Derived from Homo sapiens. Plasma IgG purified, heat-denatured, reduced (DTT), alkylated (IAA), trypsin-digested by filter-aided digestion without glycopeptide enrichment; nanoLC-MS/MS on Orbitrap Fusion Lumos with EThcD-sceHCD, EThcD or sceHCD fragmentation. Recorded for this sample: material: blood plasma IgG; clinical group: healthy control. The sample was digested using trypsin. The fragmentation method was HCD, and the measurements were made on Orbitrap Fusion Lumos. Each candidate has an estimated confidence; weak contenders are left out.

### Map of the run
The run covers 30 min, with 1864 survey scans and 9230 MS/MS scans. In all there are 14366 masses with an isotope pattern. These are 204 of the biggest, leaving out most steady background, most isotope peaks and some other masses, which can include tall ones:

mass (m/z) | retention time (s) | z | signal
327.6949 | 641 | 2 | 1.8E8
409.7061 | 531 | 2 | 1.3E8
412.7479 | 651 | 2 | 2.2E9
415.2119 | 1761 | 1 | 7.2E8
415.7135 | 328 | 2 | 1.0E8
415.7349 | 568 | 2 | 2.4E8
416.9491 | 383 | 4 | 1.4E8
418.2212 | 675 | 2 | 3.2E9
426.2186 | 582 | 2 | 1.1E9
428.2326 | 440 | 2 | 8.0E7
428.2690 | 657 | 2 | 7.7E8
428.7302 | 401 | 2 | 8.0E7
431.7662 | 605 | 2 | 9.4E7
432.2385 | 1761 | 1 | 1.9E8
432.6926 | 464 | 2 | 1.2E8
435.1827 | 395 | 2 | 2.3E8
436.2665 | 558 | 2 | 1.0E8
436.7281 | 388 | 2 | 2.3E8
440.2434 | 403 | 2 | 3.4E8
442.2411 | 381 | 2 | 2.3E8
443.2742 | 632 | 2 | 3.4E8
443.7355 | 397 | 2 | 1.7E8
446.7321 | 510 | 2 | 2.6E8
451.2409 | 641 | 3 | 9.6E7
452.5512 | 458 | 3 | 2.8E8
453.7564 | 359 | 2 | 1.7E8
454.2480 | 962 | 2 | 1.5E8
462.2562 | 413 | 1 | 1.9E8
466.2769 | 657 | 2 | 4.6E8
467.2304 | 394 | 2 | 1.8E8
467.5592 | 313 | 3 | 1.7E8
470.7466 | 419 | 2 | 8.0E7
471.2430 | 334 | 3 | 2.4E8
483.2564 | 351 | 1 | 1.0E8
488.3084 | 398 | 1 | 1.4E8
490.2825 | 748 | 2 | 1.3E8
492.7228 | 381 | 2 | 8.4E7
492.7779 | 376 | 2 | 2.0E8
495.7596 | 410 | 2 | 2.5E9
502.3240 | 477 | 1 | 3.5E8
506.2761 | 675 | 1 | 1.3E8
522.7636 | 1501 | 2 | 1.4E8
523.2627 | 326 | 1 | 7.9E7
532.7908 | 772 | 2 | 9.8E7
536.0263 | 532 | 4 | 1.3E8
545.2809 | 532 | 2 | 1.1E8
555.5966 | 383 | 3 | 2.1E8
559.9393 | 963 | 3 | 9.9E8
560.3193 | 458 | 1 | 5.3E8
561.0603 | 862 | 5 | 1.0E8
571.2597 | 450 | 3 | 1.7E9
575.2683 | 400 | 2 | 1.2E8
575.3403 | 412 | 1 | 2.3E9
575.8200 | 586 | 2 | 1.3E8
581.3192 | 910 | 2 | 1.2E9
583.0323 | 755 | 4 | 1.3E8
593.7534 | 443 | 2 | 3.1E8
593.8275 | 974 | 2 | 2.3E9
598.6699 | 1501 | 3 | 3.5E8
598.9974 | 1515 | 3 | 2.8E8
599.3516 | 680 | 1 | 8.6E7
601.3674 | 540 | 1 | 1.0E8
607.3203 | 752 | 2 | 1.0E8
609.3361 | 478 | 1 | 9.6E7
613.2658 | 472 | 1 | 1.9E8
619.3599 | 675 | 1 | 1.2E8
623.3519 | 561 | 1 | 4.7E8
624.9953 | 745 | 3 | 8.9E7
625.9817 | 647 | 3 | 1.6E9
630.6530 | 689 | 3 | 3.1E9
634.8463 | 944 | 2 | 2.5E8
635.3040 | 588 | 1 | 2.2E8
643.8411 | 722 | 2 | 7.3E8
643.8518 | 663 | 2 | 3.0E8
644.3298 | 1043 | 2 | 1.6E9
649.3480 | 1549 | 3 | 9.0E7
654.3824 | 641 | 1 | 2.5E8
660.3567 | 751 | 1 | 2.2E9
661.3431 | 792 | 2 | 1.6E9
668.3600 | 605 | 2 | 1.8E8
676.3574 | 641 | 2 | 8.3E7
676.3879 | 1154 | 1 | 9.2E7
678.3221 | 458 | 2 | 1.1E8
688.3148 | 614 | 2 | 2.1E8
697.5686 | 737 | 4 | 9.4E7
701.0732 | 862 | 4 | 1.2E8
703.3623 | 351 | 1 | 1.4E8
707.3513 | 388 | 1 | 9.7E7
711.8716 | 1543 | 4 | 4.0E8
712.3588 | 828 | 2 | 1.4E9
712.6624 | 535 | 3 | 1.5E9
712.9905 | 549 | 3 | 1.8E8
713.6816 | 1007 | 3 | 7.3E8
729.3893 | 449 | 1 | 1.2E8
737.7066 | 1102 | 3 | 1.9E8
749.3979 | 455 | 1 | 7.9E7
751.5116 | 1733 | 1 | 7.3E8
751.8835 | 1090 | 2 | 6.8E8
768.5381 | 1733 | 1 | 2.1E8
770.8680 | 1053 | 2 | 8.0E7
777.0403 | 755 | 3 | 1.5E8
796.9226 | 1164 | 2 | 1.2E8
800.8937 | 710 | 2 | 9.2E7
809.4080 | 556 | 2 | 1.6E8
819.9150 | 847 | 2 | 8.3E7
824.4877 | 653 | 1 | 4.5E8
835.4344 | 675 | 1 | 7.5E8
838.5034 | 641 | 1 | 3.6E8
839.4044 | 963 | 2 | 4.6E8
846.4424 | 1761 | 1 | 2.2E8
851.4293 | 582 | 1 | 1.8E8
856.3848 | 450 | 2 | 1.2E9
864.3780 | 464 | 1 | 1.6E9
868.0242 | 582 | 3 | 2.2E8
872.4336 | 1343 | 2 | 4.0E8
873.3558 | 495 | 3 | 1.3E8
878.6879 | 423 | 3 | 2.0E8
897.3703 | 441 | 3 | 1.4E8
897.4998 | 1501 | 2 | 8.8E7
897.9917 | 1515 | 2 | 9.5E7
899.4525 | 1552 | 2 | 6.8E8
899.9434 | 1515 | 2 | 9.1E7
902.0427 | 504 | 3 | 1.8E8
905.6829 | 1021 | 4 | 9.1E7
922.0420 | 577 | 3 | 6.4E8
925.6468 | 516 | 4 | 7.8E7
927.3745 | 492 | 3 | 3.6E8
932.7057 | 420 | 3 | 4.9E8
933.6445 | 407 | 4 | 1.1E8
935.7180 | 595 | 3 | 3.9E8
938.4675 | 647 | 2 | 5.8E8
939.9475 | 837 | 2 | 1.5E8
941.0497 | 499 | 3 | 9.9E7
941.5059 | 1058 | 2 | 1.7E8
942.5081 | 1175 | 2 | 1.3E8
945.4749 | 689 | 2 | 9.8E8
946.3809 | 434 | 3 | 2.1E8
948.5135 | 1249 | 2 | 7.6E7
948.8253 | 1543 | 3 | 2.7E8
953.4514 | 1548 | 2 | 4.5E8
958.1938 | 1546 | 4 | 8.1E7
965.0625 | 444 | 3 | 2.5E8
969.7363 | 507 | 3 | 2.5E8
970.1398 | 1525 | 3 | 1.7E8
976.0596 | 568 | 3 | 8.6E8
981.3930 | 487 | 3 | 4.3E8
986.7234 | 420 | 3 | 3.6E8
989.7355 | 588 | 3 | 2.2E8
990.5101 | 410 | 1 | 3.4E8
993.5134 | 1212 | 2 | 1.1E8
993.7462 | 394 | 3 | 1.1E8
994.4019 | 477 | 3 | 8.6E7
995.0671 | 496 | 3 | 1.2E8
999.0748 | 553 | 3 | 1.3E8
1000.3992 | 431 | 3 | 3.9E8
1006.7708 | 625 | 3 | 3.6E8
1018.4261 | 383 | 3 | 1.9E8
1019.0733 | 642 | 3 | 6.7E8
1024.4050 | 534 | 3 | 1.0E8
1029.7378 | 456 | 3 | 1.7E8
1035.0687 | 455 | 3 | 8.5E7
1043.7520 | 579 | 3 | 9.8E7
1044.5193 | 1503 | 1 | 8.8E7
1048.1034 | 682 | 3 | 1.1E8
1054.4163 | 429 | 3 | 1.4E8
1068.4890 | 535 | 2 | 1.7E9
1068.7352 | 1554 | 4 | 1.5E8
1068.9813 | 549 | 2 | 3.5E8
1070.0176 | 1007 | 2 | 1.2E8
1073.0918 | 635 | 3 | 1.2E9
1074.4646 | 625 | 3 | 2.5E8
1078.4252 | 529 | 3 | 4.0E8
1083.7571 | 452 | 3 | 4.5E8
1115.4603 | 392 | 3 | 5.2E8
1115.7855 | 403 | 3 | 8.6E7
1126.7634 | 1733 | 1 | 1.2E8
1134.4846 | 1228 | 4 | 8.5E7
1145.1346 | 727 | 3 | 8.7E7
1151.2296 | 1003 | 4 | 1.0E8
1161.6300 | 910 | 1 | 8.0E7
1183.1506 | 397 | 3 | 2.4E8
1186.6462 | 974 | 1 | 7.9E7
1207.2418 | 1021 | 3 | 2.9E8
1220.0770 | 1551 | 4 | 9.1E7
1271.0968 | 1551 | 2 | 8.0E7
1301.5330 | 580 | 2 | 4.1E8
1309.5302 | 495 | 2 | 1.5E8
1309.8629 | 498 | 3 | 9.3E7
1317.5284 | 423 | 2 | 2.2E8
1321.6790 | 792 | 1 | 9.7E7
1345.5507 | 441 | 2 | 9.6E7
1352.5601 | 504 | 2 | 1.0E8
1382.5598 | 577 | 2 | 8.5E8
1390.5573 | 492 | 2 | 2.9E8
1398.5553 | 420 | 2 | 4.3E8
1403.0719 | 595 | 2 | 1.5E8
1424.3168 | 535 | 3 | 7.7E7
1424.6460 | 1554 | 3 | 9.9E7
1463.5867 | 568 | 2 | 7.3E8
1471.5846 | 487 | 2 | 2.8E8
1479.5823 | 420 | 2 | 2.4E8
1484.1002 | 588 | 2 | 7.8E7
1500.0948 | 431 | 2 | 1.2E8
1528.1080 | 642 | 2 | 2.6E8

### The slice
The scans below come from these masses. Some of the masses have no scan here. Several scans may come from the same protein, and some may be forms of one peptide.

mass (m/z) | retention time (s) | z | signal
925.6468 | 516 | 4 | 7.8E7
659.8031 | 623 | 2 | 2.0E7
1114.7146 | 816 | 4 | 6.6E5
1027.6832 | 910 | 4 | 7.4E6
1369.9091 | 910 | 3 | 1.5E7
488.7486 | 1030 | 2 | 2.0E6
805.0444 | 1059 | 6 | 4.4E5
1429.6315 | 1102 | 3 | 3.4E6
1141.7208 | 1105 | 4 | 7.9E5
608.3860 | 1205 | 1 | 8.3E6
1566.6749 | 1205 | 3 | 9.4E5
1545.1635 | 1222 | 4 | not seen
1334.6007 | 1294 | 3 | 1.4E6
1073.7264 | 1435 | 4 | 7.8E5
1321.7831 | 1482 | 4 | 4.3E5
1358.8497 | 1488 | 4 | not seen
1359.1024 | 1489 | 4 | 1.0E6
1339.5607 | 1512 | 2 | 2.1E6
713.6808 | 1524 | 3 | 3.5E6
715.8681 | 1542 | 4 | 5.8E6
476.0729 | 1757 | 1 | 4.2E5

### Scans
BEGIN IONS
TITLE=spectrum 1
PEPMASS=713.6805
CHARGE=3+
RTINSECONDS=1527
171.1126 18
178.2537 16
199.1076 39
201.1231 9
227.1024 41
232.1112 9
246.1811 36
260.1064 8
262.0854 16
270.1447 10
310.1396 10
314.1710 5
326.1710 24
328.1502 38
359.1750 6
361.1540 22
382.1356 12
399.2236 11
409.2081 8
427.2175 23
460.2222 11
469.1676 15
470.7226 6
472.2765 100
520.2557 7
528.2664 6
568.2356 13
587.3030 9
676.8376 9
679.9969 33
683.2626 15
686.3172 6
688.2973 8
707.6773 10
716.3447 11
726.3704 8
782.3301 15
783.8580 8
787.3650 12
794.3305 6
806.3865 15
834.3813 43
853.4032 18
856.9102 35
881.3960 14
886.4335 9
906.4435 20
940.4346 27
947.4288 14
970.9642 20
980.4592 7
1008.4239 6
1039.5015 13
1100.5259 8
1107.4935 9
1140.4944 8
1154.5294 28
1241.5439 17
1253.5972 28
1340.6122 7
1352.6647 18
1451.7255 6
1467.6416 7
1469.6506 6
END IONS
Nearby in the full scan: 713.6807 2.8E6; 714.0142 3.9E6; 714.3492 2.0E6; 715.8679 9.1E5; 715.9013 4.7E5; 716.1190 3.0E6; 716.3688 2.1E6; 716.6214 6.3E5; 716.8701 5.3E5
Putative peptide: TPEVTC[+57.0215]VVVDVSHEDPEVK (99%)
Fragment annotation: {"246.1811": "y2", "472.2765": "y4", "587.3030": "y5", "716.3447": "y6", "853.4032": "y7", "940.4346": "y8", "470.7226": "y8^2", "1039.5015": "y9", "520.2557": "y9^2", "1154.5294": "y10", "1253.5972": "y11", "1352.6647": "y12", "676.8376": "y12^2", "1451.7255": "y13", "726.3704": "y13^2", "806.3865": "y14^2", "856.9102": "y15^2", "906.4435": "y16^2", "970.9642": "y17^2", "679.9969": "y18^3", "199.1076": "b2", "328.1502": "b3", "427.2175": "b4", "528.2664": "b5", "688.2973": "b6", "787.3650": "b7", "886.4335": "b8", "1100.5259": "b10", "834.3813": "b15^2", "947.4288": "b17^2", "310.1396": "b3-18", "409.2081": "b4-18", "171.1126": "a2", "399.2236": "a4", "707.6773": "p-18^3", "201.1231": "int VT", "227.1024": "int PE", "232.1112": "int C[+57.0215]V-28", "260.1064": "int C[+57.0215]V", "262.0854": "int TC[+57.0215]", "314.1710": "int VVD", "326.1710": "int PEV", "359.1750": "int C[+57.0215]VV", "361.1540": "int VTC[+57.0215]", "382.1356": "int HED", "460.2222": "int VTC[+57.0215]V", "469.1676": "int SHED", "686.3172": "int PEVTC[+57.0215]V"}

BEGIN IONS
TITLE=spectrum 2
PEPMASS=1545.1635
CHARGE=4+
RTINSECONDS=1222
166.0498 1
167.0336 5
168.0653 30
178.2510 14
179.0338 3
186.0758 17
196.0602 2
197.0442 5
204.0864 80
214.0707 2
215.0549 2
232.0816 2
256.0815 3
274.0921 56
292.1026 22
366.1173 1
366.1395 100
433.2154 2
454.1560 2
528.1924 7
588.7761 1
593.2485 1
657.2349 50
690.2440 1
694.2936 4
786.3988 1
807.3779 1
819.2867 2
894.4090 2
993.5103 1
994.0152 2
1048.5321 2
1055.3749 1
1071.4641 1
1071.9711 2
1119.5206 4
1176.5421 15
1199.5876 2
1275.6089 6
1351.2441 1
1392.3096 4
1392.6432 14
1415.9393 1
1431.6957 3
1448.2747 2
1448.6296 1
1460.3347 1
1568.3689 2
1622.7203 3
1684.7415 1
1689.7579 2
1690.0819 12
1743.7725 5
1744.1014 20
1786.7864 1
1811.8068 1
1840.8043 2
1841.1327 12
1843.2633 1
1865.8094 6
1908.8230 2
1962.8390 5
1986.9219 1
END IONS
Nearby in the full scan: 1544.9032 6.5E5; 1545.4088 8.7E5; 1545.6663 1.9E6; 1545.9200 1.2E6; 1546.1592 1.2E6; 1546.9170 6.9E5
Putative peptide: no confident match

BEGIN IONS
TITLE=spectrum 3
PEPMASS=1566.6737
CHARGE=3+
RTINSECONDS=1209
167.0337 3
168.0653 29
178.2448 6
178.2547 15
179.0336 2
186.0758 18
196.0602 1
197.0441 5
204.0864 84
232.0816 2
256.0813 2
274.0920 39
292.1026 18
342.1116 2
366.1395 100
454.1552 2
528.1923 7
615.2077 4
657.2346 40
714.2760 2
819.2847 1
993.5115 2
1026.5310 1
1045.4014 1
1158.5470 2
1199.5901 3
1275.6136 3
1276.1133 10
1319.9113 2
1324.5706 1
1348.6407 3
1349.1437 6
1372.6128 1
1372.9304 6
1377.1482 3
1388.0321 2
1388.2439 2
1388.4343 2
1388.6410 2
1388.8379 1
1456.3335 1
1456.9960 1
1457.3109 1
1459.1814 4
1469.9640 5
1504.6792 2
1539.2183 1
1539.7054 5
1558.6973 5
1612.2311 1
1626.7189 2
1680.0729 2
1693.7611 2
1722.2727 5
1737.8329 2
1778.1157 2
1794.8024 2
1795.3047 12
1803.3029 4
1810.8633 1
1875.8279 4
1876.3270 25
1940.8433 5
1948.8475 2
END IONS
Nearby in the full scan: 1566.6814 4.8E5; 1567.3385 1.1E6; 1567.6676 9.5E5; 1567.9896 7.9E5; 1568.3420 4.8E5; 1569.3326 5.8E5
Putative peptide: unidentified

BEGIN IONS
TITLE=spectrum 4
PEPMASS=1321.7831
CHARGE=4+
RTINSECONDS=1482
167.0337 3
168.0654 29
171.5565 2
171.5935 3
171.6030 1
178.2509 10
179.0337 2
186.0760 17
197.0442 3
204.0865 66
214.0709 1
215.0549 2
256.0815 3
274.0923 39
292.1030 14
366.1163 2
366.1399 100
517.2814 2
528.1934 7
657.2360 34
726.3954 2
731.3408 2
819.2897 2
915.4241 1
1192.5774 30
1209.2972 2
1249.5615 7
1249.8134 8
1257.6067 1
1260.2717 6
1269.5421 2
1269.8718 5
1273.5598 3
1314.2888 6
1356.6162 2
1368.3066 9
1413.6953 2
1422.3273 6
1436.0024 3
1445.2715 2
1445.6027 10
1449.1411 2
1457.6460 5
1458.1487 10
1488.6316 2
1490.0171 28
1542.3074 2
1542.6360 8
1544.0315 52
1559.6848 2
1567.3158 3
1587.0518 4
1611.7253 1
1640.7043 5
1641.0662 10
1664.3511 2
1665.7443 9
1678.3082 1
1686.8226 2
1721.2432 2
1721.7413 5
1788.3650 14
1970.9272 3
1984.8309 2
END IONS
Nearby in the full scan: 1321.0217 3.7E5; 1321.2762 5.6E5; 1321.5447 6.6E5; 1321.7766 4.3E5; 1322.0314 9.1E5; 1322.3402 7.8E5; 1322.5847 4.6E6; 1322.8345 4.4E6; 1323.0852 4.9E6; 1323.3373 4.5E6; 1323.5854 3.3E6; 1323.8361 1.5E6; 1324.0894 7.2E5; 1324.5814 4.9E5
Putative peptide: none found

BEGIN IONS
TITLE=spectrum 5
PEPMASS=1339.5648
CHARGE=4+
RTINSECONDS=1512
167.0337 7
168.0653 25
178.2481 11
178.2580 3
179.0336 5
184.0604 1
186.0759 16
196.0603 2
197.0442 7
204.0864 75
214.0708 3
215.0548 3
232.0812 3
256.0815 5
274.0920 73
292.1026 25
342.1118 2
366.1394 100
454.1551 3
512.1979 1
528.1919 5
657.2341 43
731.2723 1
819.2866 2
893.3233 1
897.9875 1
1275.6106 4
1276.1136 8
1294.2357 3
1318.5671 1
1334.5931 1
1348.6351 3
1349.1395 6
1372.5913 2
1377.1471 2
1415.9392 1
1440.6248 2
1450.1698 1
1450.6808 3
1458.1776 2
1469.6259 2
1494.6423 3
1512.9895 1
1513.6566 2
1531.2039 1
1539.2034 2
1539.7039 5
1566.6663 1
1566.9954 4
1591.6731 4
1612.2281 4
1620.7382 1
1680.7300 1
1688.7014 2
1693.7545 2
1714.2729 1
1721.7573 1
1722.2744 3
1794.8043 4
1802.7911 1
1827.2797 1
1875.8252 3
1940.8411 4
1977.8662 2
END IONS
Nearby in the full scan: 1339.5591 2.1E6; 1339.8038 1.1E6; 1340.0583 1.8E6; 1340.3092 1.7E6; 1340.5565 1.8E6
Putative peptide: none found

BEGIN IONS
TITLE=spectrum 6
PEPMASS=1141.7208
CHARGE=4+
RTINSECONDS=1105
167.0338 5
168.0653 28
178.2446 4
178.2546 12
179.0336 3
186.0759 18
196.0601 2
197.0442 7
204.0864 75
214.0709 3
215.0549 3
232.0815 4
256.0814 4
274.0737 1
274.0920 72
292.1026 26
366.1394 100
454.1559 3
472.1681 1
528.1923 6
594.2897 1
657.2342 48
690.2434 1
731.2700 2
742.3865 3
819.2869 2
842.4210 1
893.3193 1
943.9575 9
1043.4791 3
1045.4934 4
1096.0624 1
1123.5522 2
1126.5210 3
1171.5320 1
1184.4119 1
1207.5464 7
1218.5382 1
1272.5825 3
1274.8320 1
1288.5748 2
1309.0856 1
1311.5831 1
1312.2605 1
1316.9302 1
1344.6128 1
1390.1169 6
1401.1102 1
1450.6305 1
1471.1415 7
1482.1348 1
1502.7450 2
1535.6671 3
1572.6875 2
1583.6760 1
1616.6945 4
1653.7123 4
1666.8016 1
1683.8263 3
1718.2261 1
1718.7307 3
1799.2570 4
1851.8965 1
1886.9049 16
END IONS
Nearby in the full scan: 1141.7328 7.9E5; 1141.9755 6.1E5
Putative peptide: LANLTQGEDQYYLR, glycosylated (about 2880 Da of glycan, composition uncertain) (90%)
Fragment annotation: {"742.3865": "y5", "1043.4791": "y8", "1171.5320": "y9", "1272.5825": "y10", "168.0653": "HexNAc-2H2O", "186.0759": "HexNAc-H2O", "204.0864": "HexNAc", "366.1394": "HexHexNAc", "528.1923": "Hex2HexNAc", "842.4210": "Y0^2", "943.9575": "Y1^2", "1045.4934": "Y2^2", "1126.5210": "Y3^2", "1207.5464": "Y4^2", "1288.5748": "Y5^2", "1683.8263": "Y0", "1886.9049": "Y1"}

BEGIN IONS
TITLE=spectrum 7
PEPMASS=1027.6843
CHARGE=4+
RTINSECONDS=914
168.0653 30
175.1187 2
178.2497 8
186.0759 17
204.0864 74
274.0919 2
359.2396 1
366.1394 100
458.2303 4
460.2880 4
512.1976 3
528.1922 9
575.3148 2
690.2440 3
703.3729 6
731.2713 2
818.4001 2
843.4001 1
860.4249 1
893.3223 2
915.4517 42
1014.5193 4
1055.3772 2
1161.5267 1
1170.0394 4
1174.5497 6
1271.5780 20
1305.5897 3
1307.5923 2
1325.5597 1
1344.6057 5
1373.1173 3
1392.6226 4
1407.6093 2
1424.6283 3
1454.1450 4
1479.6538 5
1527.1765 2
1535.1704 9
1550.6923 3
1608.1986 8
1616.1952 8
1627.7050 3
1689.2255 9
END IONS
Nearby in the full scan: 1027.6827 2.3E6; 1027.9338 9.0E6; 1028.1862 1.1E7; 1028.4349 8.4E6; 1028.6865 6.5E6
Putative peptide: GLTFQQN[+1768.6395]ASSMC[+57.0215]VPDQDTAIR (90%)
Fragment annotation: {"175.1187": "y1", "359.2396": "y3", "460.2880": "y4", "575.3148": "y5", "703.3729": "y6", "818.4001": "y7", "915.4517": "y8", "458.2303": "y8^2", "1014.5193": "y9", "1174.5497": "y10", "1305.5897": "y11", "1392.6226": "y12", "1479.6538": "y13", "1550.6923": "y14", "860.4249": "b8", "1325.5597": "b12", "1424.6283": "b13", "843.4001": "b8-17", "1407.6093": "b13-17", "168.0653": "HexNAc-2H2O", "186.0759": "HexNAc-H2O", "204.0864": "HexNAc", "366.1394": "HexHexNAc", "512.1976": "HexHexNAcFuc", "528.1922": "Hex2HexNAc", "1170.0394": "Y0^2", "1271.5780": "Y1^2", "1344.6057": "Y1+Fuc^2", "1373.1173": "Y2^2", "1454.1450": "Y3^2", "1535.1704": "Y4^2", "1616.1952": "Y5^2"}

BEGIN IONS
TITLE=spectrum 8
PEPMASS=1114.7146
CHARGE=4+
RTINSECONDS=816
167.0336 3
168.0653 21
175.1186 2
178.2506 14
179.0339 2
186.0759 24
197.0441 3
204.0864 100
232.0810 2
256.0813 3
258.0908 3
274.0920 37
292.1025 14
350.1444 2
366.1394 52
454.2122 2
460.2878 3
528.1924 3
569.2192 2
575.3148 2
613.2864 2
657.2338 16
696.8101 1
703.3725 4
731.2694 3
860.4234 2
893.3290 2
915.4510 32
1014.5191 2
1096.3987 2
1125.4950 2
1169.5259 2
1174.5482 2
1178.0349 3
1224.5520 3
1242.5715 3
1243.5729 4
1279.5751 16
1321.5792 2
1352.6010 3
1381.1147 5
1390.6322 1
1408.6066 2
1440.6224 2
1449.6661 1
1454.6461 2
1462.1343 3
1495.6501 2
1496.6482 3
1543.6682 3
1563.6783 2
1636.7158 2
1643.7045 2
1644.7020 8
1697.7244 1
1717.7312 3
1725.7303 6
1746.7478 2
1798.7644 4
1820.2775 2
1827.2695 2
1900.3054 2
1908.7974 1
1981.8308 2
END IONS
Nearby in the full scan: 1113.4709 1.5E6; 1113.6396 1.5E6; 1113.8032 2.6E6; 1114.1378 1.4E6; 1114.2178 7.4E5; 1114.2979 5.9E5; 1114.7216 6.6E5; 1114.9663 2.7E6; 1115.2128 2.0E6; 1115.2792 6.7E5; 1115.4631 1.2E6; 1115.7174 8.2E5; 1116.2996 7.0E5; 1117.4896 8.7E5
Putative peptide: GLTFQQN[+2100.7615]ASSM[+15.9949]C[+57.0215]VPDQDTAIR (90%)
Fragment annotation: {"175.1186": "y1", "460.2878": "y4", "575.3148": "y5", "703.3725": "y6", "915.4510": "y8", "1014.5191": "y9", "1174.5482": "y10", "1321.5792": "y11", "1408.6066": "y12", "1495.6501": "y13", "860.4234": "b8", "1440.6224": "b13", "168.0653": "HexNAc-2H2O", "186.0759": "HexNAc-H2O", "204.0864": "HexNAc", "274.0920": "NeuAc-H2O", "292.1025": "NeuAc", "366.1394": "HexHexNAc", "528.1924": "Hex2HexNAc", "657.2338": "HexHexNAcNeuAc", "1178.0349": "Y0^2", "1279.5751": "Y1^2", "1352.6010": "Y1+Fuc^2", "1381.1147": "Y2^2", "1462.1343": "Y3^2", "1496.6482": "y13 13C"}

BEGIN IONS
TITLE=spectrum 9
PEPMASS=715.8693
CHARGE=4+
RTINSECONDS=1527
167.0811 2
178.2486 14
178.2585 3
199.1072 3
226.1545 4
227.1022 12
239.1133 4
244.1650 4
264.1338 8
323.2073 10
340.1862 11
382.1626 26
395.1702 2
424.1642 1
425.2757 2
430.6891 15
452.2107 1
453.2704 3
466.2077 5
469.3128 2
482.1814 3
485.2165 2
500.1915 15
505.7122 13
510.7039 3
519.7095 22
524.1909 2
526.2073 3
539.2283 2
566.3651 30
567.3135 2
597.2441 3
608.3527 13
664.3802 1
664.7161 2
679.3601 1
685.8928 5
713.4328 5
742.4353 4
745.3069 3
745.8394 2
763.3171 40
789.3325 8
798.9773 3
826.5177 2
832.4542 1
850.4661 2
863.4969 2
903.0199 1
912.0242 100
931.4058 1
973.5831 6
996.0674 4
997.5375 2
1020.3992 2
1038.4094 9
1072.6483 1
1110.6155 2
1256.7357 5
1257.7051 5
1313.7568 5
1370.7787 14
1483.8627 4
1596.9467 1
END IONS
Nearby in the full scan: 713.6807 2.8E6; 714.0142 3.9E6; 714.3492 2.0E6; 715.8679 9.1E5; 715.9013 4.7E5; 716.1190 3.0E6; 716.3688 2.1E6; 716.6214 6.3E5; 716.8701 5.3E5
Putative peptide: no reliable match

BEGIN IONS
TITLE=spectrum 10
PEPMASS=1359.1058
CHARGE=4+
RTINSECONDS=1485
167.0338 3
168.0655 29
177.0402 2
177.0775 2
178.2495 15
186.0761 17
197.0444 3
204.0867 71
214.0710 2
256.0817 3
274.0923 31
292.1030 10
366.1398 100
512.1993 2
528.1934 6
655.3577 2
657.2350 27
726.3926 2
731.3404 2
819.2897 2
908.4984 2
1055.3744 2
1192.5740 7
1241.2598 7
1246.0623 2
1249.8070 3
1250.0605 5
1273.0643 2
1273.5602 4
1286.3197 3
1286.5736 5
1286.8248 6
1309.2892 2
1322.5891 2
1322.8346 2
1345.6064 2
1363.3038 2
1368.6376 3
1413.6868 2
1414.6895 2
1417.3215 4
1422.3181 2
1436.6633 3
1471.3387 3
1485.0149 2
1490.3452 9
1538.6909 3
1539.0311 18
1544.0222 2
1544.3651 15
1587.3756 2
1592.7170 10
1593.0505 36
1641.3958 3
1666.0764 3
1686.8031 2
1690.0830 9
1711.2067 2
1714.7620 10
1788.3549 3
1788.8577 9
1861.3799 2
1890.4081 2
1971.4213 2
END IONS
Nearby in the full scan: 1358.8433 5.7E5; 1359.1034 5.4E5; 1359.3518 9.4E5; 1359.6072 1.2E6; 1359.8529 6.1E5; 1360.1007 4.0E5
Putative peptide: no reliable match

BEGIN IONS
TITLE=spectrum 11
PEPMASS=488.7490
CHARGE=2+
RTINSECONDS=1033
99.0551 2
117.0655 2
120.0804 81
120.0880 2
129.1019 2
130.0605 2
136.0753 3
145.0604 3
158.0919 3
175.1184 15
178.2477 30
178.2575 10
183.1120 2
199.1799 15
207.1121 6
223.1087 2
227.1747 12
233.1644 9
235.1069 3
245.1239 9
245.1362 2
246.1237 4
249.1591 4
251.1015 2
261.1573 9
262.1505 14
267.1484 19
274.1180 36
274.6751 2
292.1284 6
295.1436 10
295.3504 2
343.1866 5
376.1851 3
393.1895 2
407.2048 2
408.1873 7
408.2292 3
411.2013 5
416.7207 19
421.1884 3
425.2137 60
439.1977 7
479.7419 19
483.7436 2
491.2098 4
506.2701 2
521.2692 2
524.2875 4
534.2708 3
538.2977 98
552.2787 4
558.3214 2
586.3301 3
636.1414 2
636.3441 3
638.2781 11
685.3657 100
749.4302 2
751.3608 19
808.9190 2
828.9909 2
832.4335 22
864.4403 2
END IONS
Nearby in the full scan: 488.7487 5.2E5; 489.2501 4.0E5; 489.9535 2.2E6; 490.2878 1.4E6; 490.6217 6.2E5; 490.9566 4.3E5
Putative peptide: GSFFLYSR (99%)
Fragment annotation: {"175.1184": "y1", "262.1505": "y2", "425.2137": "y3", "538.2977": "y4", "685.3657": "y5", "343.1866": "y5^2", "832.4335": "y6", "416.7207": "y6^2", "145.0604": "b2", "292.1284": "b3", "439.1977": "b4", "552.2787": "b5", "158.0919": "y1-17", "245.1239": "y2-17", "407.2048": "y3-18", "408.1873": "y3-17", "521.2692": "y4-17", "274.1180": "b3-18", "421.1884": "b4-18", "534.2708": "b5-18", "117.0655": "a2", "411.2013": "a4", "524.2875": "a5", "479.7419": "p-18^2", "207.1121": "int SF-28", "223.1087": "int YS-28", "233.1644": "int FL-28", "235.1069": "int SF", "251.1015": "int YS", "261.1573": "int FL", "267.1484": "int FF-28", "295.1436": "int FF", "408.2292": "int FFL", "120.0804": "imm. F", "136.0753": "imm. Y"}

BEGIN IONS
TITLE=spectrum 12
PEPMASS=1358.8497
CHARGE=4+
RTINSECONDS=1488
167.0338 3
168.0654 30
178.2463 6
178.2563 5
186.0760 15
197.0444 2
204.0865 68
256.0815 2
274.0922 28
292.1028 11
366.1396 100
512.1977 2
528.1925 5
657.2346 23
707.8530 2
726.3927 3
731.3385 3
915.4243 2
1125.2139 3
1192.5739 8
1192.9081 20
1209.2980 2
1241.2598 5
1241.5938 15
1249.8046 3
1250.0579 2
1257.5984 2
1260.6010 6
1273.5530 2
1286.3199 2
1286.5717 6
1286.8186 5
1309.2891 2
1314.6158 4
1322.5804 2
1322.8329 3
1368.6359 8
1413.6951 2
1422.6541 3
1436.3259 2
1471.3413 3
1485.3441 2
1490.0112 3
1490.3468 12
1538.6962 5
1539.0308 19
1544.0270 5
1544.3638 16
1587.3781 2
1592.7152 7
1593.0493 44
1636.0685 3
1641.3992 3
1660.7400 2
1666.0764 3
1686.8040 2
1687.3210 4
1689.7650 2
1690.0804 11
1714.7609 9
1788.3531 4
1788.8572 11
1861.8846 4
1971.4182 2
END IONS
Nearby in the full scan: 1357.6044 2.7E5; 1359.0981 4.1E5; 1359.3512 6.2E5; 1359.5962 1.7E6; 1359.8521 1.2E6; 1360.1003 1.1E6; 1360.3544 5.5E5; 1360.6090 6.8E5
Putative peptide: no reliable match

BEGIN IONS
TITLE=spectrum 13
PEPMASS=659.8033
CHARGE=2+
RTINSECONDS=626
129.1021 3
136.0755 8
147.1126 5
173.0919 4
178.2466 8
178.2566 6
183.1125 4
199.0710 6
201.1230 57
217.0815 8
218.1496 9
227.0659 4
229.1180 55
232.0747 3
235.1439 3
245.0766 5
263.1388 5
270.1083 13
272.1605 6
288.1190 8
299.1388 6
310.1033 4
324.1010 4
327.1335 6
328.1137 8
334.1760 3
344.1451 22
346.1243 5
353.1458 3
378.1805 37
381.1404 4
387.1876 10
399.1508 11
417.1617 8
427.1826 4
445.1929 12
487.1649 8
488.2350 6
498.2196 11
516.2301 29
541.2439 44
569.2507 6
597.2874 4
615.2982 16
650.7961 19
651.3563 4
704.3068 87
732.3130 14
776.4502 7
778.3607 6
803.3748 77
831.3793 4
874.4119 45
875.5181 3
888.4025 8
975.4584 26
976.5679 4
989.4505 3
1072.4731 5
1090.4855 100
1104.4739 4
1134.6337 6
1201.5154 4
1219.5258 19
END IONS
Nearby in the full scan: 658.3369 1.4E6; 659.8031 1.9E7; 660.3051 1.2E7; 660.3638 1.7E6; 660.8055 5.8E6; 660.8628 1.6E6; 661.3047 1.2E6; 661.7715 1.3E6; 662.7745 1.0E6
Putative peptide: unassigned

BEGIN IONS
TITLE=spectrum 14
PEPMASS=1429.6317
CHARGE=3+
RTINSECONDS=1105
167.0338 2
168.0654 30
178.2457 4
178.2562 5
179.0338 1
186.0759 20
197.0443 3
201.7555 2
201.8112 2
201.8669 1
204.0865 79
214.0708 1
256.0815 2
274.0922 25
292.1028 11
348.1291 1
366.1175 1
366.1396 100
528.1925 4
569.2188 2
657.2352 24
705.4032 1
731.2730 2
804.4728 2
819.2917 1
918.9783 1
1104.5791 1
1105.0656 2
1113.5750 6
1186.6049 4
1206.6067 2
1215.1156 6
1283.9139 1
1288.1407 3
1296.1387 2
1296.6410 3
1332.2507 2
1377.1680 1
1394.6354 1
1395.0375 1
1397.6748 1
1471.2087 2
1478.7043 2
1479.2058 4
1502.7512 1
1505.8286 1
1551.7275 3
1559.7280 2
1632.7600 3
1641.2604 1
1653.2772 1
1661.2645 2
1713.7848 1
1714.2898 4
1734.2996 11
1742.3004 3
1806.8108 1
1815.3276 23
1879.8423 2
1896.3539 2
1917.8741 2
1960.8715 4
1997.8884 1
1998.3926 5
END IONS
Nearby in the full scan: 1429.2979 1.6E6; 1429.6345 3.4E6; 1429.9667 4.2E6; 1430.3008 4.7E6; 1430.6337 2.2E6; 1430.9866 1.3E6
Putative peptide: not identified

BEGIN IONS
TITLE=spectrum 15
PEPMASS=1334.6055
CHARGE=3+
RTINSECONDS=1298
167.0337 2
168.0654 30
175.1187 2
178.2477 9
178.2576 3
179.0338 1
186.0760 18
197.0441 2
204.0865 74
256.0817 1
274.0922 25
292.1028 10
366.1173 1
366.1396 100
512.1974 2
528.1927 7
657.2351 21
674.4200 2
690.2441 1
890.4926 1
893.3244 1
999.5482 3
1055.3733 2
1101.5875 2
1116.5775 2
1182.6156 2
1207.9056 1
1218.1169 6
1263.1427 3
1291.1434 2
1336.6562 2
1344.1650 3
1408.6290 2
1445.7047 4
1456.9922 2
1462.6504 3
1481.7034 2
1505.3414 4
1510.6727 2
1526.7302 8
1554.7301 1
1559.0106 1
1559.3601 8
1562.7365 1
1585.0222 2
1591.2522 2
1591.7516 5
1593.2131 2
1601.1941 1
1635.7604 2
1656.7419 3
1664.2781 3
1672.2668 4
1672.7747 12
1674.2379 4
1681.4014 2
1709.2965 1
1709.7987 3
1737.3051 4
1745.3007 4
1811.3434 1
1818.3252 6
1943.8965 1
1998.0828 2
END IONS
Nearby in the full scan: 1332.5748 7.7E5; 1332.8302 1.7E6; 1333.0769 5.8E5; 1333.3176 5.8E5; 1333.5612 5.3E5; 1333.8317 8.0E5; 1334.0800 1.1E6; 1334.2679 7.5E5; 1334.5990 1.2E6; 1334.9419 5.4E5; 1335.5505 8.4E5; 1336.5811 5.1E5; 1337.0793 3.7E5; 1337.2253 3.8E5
Putative peptide: unknown

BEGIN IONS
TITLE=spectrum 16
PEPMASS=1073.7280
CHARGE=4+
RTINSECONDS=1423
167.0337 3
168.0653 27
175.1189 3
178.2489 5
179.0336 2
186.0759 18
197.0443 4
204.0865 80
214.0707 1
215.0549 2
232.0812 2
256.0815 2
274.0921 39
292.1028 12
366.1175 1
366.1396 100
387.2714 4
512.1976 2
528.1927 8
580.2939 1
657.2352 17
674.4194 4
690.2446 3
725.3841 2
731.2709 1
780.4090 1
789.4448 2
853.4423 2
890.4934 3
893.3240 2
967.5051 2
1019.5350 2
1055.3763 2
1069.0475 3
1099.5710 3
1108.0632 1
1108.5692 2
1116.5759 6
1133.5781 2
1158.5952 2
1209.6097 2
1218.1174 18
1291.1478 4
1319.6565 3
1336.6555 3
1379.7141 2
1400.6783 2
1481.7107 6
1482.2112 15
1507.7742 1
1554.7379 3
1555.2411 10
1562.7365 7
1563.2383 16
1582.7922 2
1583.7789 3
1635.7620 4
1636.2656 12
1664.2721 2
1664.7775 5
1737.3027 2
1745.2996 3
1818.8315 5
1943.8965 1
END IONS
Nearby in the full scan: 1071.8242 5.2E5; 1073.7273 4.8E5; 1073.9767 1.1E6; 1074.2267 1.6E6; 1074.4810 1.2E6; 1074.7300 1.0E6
Putative peptide: LDAPTNLQFVN[+2059.7349]ETDSTVLVR (90%)
Fragment annotation: {"175.1189": "y1", "387.2714": "y3", "674.4194": "y6", "789.4448": "y7", "890.4934": "y8", "1019.5350": "y9", "1133.5781": "y10", "1379.7141": "y12", "1507.7742": "y13", "725.3841": "b7", "853.4423": "b8", "1099.5710": "b10", "168.0653": "HexNAc-2H2O", "186.0759": "HexNAc-H2O", "204.0865": "HexNAc", "274.0921": "NeuAc-H2O", "292.1028": "NeuAc", "366.1396": "HexHexNAc", "512.1976": "HexHexNAcFuc", "528.1927": "Hex2HexNAc", "657.2352": "HexHexNAcNeuAc", "1116.5759": "Y0^2", "1218.1174": "Y1^2", "1291.1478": "Y1+Fuc^2", "1319.6565": "Y2^2", "1400.6783": "Y3^2", "1481.7107": "Y4^2", "1562.7365": "Y5^2", "1482.2112": "Y4^2 13C", "1563.2383": "Y5^2 13C"}

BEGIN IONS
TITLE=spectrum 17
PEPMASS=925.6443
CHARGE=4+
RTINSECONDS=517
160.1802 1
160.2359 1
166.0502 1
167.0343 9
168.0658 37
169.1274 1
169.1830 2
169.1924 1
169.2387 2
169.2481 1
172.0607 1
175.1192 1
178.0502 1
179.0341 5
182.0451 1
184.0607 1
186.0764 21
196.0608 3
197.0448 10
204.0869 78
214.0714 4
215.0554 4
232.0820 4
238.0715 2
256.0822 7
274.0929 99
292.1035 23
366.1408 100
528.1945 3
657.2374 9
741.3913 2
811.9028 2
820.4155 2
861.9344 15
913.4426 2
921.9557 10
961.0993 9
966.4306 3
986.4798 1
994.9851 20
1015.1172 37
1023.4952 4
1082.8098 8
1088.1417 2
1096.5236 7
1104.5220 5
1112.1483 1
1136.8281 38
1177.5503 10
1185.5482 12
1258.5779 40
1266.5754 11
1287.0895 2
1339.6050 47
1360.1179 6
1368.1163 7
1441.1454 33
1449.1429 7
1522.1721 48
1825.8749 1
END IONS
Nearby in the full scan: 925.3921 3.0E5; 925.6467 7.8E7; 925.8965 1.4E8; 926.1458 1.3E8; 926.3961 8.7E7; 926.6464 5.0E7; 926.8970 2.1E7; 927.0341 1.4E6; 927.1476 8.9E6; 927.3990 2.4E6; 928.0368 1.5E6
Putative peptide: unassigned

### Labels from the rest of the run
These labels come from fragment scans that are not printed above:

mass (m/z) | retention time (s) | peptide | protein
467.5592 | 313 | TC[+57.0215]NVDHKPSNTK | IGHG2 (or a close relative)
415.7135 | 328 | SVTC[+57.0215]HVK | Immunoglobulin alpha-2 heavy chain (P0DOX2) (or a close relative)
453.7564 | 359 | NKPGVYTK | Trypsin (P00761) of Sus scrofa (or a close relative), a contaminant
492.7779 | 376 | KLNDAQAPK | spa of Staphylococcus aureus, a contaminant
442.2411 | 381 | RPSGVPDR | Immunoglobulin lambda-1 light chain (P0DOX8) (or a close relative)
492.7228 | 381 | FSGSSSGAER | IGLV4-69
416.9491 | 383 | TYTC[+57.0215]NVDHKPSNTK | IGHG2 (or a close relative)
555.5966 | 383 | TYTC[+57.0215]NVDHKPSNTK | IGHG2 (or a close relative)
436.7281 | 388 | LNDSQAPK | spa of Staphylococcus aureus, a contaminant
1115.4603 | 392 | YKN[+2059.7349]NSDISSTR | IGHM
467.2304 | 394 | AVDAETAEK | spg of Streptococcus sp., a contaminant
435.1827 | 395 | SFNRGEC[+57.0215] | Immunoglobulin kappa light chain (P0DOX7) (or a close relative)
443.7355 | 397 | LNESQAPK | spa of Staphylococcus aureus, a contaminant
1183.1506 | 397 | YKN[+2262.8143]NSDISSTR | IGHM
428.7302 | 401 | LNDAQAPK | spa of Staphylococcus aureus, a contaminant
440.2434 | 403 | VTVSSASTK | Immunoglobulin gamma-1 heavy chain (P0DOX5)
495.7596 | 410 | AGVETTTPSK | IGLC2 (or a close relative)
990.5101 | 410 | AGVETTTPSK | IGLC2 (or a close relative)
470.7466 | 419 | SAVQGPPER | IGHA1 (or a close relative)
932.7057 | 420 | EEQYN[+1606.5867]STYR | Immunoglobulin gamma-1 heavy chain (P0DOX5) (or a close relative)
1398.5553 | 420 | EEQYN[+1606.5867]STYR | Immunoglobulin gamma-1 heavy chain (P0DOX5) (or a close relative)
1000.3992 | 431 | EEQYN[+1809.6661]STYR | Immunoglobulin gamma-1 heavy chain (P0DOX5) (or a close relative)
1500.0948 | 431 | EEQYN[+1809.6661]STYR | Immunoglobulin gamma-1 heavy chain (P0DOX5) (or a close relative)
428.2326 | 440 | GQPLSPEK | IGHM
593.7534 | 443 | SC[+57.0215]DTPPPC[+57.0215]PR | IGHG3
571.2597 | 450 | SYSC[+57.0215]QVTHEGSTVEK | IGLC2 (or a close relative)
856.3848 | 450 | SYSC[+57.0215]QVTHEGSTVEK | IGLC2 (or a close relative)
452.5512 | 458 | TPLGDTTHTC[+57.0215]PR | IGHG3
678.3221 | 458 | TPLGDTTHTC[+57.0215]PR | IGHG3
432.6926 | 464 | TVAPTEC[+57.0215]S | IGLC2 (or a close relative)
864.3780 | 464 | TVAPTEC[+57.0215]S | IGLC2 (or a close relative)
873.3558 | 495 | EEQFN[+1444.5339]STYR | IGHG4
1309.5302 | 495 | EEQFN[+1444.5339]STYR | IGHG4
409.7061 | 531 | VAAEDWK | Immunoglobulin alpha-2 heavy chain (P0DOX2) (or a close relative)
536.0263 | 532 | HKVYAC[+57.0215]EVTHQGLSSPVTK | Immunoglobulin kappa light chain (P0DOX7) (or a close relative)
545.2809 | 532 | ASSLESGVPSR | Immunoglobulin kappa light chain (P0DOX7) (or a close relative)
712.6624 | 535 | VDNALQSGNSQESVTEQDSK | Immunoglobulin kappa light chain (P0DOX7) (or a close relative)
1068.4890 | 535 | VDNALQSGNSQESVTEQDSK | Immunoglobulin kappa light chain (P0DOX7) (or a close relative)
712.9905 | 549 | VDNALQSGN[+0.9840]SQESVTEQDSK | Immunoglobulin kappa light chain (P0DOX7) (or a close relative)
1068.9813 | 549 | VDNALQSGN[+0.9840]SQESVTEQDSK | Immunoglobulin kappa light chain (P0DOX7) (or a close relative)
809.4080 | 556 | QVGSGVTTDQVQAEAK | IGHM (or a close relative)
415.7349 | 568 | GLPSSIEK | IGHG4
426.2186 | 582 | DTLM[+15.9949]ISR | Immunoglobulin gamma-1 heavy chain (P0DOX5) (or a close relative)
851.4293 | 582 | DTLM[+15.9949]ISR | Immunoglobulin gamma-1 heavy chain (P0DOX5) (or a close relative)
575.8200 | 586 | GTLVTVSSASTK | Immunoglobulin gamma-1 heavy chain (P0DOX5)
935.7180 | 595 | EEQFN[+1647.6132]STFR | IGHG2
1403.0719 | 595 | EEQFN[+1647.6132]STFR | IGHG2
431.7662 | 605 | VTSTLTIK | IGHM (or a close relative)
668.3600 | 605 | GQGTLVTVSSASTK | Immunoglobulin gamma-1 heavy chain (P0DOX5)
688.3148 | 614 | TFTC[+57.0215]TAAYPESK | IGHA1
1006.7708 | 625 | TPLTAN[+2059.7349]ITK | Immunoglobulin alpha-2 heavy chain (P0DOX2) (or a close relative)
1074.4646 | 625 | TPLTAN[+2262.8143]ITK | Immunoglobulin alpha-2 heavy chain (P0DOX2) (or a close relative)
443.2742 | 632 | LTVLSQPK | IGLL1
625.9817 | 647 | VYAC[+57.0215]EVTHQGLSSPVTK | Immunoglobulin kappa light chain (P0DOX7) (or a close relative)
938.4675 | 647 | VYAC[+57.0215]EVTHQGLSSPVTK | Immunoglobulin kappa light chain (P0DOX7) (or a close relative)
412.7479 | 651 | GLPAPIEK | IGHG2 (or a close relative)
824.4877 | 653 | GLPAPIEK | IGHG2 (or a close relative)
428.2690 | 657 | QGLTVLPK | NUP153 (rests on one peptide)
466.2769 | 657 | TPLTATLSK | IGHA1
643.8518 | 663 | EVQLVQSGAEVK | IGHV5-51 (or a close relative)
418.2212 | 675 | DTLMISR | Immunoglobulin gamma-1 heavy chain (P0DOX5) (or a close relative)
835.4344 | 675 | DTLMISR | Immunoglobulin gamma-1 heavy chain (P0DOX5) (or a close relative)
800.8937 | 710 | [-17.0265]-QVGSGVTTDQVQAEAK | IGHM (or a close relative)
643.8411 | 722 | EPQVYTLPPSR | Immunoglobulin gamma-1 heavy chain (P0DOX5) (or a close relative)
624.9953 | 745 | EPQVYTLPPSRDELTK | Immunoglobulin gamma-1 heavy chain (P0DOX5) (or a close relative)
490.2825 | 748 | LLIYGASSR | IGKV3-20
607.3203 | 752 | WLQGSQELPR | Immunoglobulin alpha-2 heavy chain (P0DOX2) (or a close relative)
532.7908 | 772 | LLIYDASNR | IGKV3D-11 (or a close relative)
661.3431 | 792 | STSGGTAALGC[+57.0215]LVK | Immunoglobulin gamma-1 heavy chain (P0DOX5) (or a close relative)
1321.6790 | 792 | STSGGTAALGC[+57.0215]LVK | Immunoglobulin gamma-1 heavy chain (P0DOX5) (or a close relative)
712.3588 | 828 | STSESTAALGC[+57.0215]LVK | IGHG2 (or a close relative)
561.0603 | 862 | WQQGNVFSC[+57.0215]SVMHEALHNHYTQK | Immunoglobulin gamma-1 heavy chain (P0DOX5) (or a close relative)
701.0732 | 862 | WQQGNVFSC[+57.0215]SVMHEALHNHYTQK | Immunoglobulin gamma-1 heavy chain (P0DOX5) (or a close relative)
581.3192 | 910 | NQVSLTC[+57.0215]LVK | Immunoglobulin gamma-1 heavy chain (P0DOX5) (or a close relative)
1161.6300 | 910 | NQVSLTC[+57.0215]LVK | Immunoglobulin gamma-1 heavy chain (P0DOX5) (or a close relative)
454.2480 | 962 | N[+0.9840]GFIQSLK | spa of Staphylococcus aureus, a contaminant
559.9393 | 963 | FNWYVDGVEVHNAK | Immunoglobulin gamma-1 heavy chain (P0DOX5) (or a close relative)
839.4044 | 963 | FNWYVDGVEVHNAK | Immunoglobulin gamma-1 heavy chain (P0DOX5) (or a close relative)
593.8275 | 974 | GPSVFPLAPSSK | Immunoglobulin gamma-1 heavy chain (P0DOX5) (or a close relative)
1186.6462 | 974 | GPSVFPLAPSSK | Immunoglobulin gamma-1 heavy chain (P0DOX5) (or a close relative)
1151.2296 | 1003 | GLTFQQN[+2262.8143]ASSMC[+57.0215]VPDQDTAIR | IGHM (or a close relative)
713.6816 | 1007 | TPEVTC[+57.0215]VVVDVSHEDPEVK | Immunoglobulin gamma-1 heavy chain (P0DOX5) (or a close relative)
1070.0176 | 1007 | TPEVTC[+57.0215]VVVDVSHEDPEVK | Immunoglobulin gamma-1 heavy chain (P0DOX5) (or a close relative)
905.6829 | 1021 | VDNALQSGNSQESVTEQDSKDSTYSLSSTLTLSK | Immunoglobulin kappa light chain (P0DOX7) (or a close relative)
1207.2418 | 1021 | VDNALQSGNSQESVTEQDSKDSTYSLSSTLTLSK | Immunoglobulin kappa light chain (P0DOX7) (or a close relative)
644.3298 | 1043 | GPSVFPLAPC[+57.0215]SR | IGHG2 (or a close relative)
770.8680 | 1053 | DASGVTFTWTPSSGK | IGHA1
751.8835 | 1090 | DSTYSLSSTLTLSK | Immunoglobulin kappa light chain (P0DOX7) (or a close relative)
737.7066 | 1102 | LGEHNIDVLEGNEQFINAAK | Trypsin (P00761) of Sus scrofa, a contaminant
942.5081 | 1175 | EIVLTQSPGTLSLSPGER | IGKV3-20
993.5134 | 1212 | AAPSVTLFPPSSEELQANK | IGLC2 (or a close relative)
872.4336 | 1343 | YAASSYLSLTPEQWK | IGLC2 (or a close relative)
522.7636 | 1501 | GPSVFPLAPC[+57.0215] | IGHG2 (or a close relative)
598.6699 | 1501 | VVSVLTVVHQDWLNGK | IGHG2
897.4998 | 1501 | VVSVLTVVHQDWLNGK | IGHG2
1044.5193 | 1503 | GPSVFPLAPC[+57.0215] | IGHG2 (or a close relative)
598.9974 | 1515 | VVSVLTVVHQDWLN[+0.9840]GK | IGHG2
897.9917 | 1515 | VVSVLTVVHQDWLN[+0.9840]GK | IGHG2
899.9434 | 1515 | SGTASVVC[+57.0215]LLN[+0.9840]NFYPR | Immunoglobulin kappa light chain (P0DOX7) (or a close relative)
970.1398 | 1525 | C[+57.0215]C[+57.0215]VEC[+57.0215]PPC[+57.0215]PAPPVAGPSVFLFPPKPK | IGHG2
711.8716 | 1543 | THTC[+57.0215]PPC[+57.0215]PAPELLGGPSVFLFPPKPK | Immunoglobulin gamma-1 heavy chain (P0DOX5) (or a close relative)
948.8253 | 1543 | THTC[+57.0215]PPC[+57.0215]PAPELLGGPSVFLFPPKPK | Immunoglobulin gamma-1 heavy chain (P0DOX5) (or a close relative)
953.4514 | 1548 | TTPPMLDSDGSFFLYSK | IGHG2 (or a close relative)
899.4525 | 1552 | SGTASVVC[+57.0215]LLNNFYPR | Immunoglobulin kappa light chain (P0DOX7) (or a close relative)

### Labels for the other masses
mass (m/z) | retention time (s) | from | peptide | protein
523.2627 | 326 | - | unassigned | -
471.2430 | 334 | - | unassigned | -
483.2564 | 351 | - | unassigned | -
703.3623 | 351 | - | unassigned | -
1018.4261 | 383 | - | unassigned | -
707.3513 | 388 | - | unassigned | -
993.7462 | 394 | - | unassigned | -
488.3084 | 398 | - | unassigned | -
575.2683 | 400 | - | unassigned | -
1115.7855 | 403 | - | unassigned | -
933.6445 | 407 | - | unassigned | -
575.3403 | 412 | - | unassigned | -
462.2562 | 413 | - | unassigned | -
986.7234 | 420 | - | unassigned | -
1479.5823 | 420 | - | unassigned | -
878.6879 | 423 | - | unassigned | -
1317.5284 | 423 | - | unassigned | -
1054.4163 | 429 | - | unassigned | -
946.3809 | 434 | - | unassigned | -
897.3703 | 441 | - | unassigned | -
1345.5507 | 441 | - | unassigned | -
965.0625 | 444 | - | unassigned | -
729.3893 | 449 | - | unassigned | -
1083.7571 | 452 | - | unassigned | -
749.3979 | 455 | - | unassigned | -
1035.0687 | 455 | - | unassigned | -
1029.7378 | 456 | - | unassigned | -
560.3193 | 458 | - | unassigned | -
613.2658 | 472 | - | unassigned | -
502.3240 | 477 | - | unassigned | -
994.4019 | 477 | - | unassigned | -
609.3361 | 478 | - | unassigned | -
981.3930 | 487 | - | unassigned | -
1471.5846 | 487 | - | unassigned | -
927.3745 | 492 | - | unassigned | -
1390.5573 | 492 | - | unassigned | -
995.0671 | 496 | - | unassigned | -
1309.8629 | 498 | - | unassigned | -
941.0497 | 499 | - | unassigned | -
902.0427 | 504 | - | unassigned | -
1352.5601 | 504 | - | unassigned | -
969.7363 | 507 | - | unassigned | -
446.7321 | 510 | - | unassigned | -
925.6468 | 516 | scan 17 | unassigned | -
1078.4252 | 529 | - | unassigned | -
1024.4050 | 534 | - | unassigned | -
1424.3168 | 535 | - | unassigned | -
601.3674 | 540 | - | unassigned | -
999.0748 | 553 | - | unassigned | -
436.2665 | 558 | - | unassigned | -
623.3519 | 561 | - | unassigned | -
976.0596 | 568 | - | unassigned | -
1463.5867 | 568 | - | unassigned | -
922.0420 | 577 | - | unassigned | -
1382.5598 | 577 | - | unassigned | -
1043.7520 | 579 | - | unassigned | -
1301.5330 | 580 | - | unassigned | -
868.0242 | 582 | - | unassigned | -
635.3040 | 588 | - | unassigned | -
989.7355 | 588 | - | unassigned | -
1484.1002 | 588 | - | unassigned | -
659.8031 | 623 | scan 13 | unassigned | -
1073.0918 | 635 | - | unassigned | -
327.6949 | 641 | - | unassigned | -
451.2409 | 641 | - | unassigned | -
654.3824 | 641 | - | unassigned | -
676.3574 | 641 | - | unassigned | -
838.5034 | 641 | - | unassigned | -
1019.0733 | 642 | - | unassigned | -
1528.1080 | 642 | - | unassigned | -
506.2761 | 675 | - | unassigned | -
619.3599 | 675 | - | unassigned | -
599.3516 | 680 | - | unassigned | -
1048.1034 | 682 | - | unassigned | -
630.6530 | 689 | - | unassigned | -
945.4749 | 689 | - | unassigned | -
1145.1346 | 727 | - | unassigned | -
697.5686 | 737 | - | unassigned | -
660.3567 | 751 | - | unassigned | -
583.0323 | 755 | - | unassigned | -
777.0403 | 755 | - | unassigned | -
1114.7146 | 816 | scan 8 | GLTFQQN[+2100.7615]ASSM[+15.9949]C[+57.0215]VPDQDTAIR | IGHM (or a close relative)
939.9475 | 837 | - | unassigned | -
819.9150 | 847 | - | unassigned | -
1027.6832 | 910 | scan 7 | GLTFQQN[+1768.6395]ASSMC[+57.0215]VPDQDTAIR | IGHM (or a close relative)
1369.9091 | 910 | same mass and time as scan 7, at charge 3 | GLTFQQN[+1768.6395]ASSMC[+57.0215]VPDQDTAIR | IGHM (or a close relative)
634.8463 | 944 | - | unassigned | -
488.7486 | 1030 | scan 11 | GSFFLYSR | IGHG4
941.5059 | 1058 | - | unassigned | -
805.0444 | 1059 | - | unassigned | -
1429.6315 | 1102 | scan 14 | unassigned | -
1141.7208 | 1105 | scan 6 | LANLTQGEDQYYLR plus an N-glycan near 2880 Da; its composition is open | CLU
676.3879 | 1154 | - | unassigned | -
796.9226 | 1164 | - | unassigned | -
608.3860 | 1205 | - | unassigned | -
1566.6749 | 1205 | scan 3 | unassigned | -
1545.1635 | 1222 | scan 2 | unassigned | -
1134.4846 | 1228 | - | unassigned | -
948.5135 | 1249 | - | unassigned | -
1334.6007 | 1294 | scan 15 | unassigned | -
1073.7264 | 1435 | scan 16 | LDAPTNLQFVN[+2059.7349]ETDSTVLVR | FN1
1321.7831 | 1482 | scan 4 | unassigned | -
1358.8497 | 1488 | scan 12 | unassigned | -
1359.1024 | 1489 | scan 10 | unassigned | -
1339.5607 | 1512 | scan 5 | unassigned | -
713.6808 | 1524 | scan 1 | TPEVTC[+57.0215]VVVDVSHEDPEVK | Immunoglobulin gamma-1 heavy chain (P0DOX5) (or a close relative)
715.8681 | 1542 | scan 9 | unassigned | -
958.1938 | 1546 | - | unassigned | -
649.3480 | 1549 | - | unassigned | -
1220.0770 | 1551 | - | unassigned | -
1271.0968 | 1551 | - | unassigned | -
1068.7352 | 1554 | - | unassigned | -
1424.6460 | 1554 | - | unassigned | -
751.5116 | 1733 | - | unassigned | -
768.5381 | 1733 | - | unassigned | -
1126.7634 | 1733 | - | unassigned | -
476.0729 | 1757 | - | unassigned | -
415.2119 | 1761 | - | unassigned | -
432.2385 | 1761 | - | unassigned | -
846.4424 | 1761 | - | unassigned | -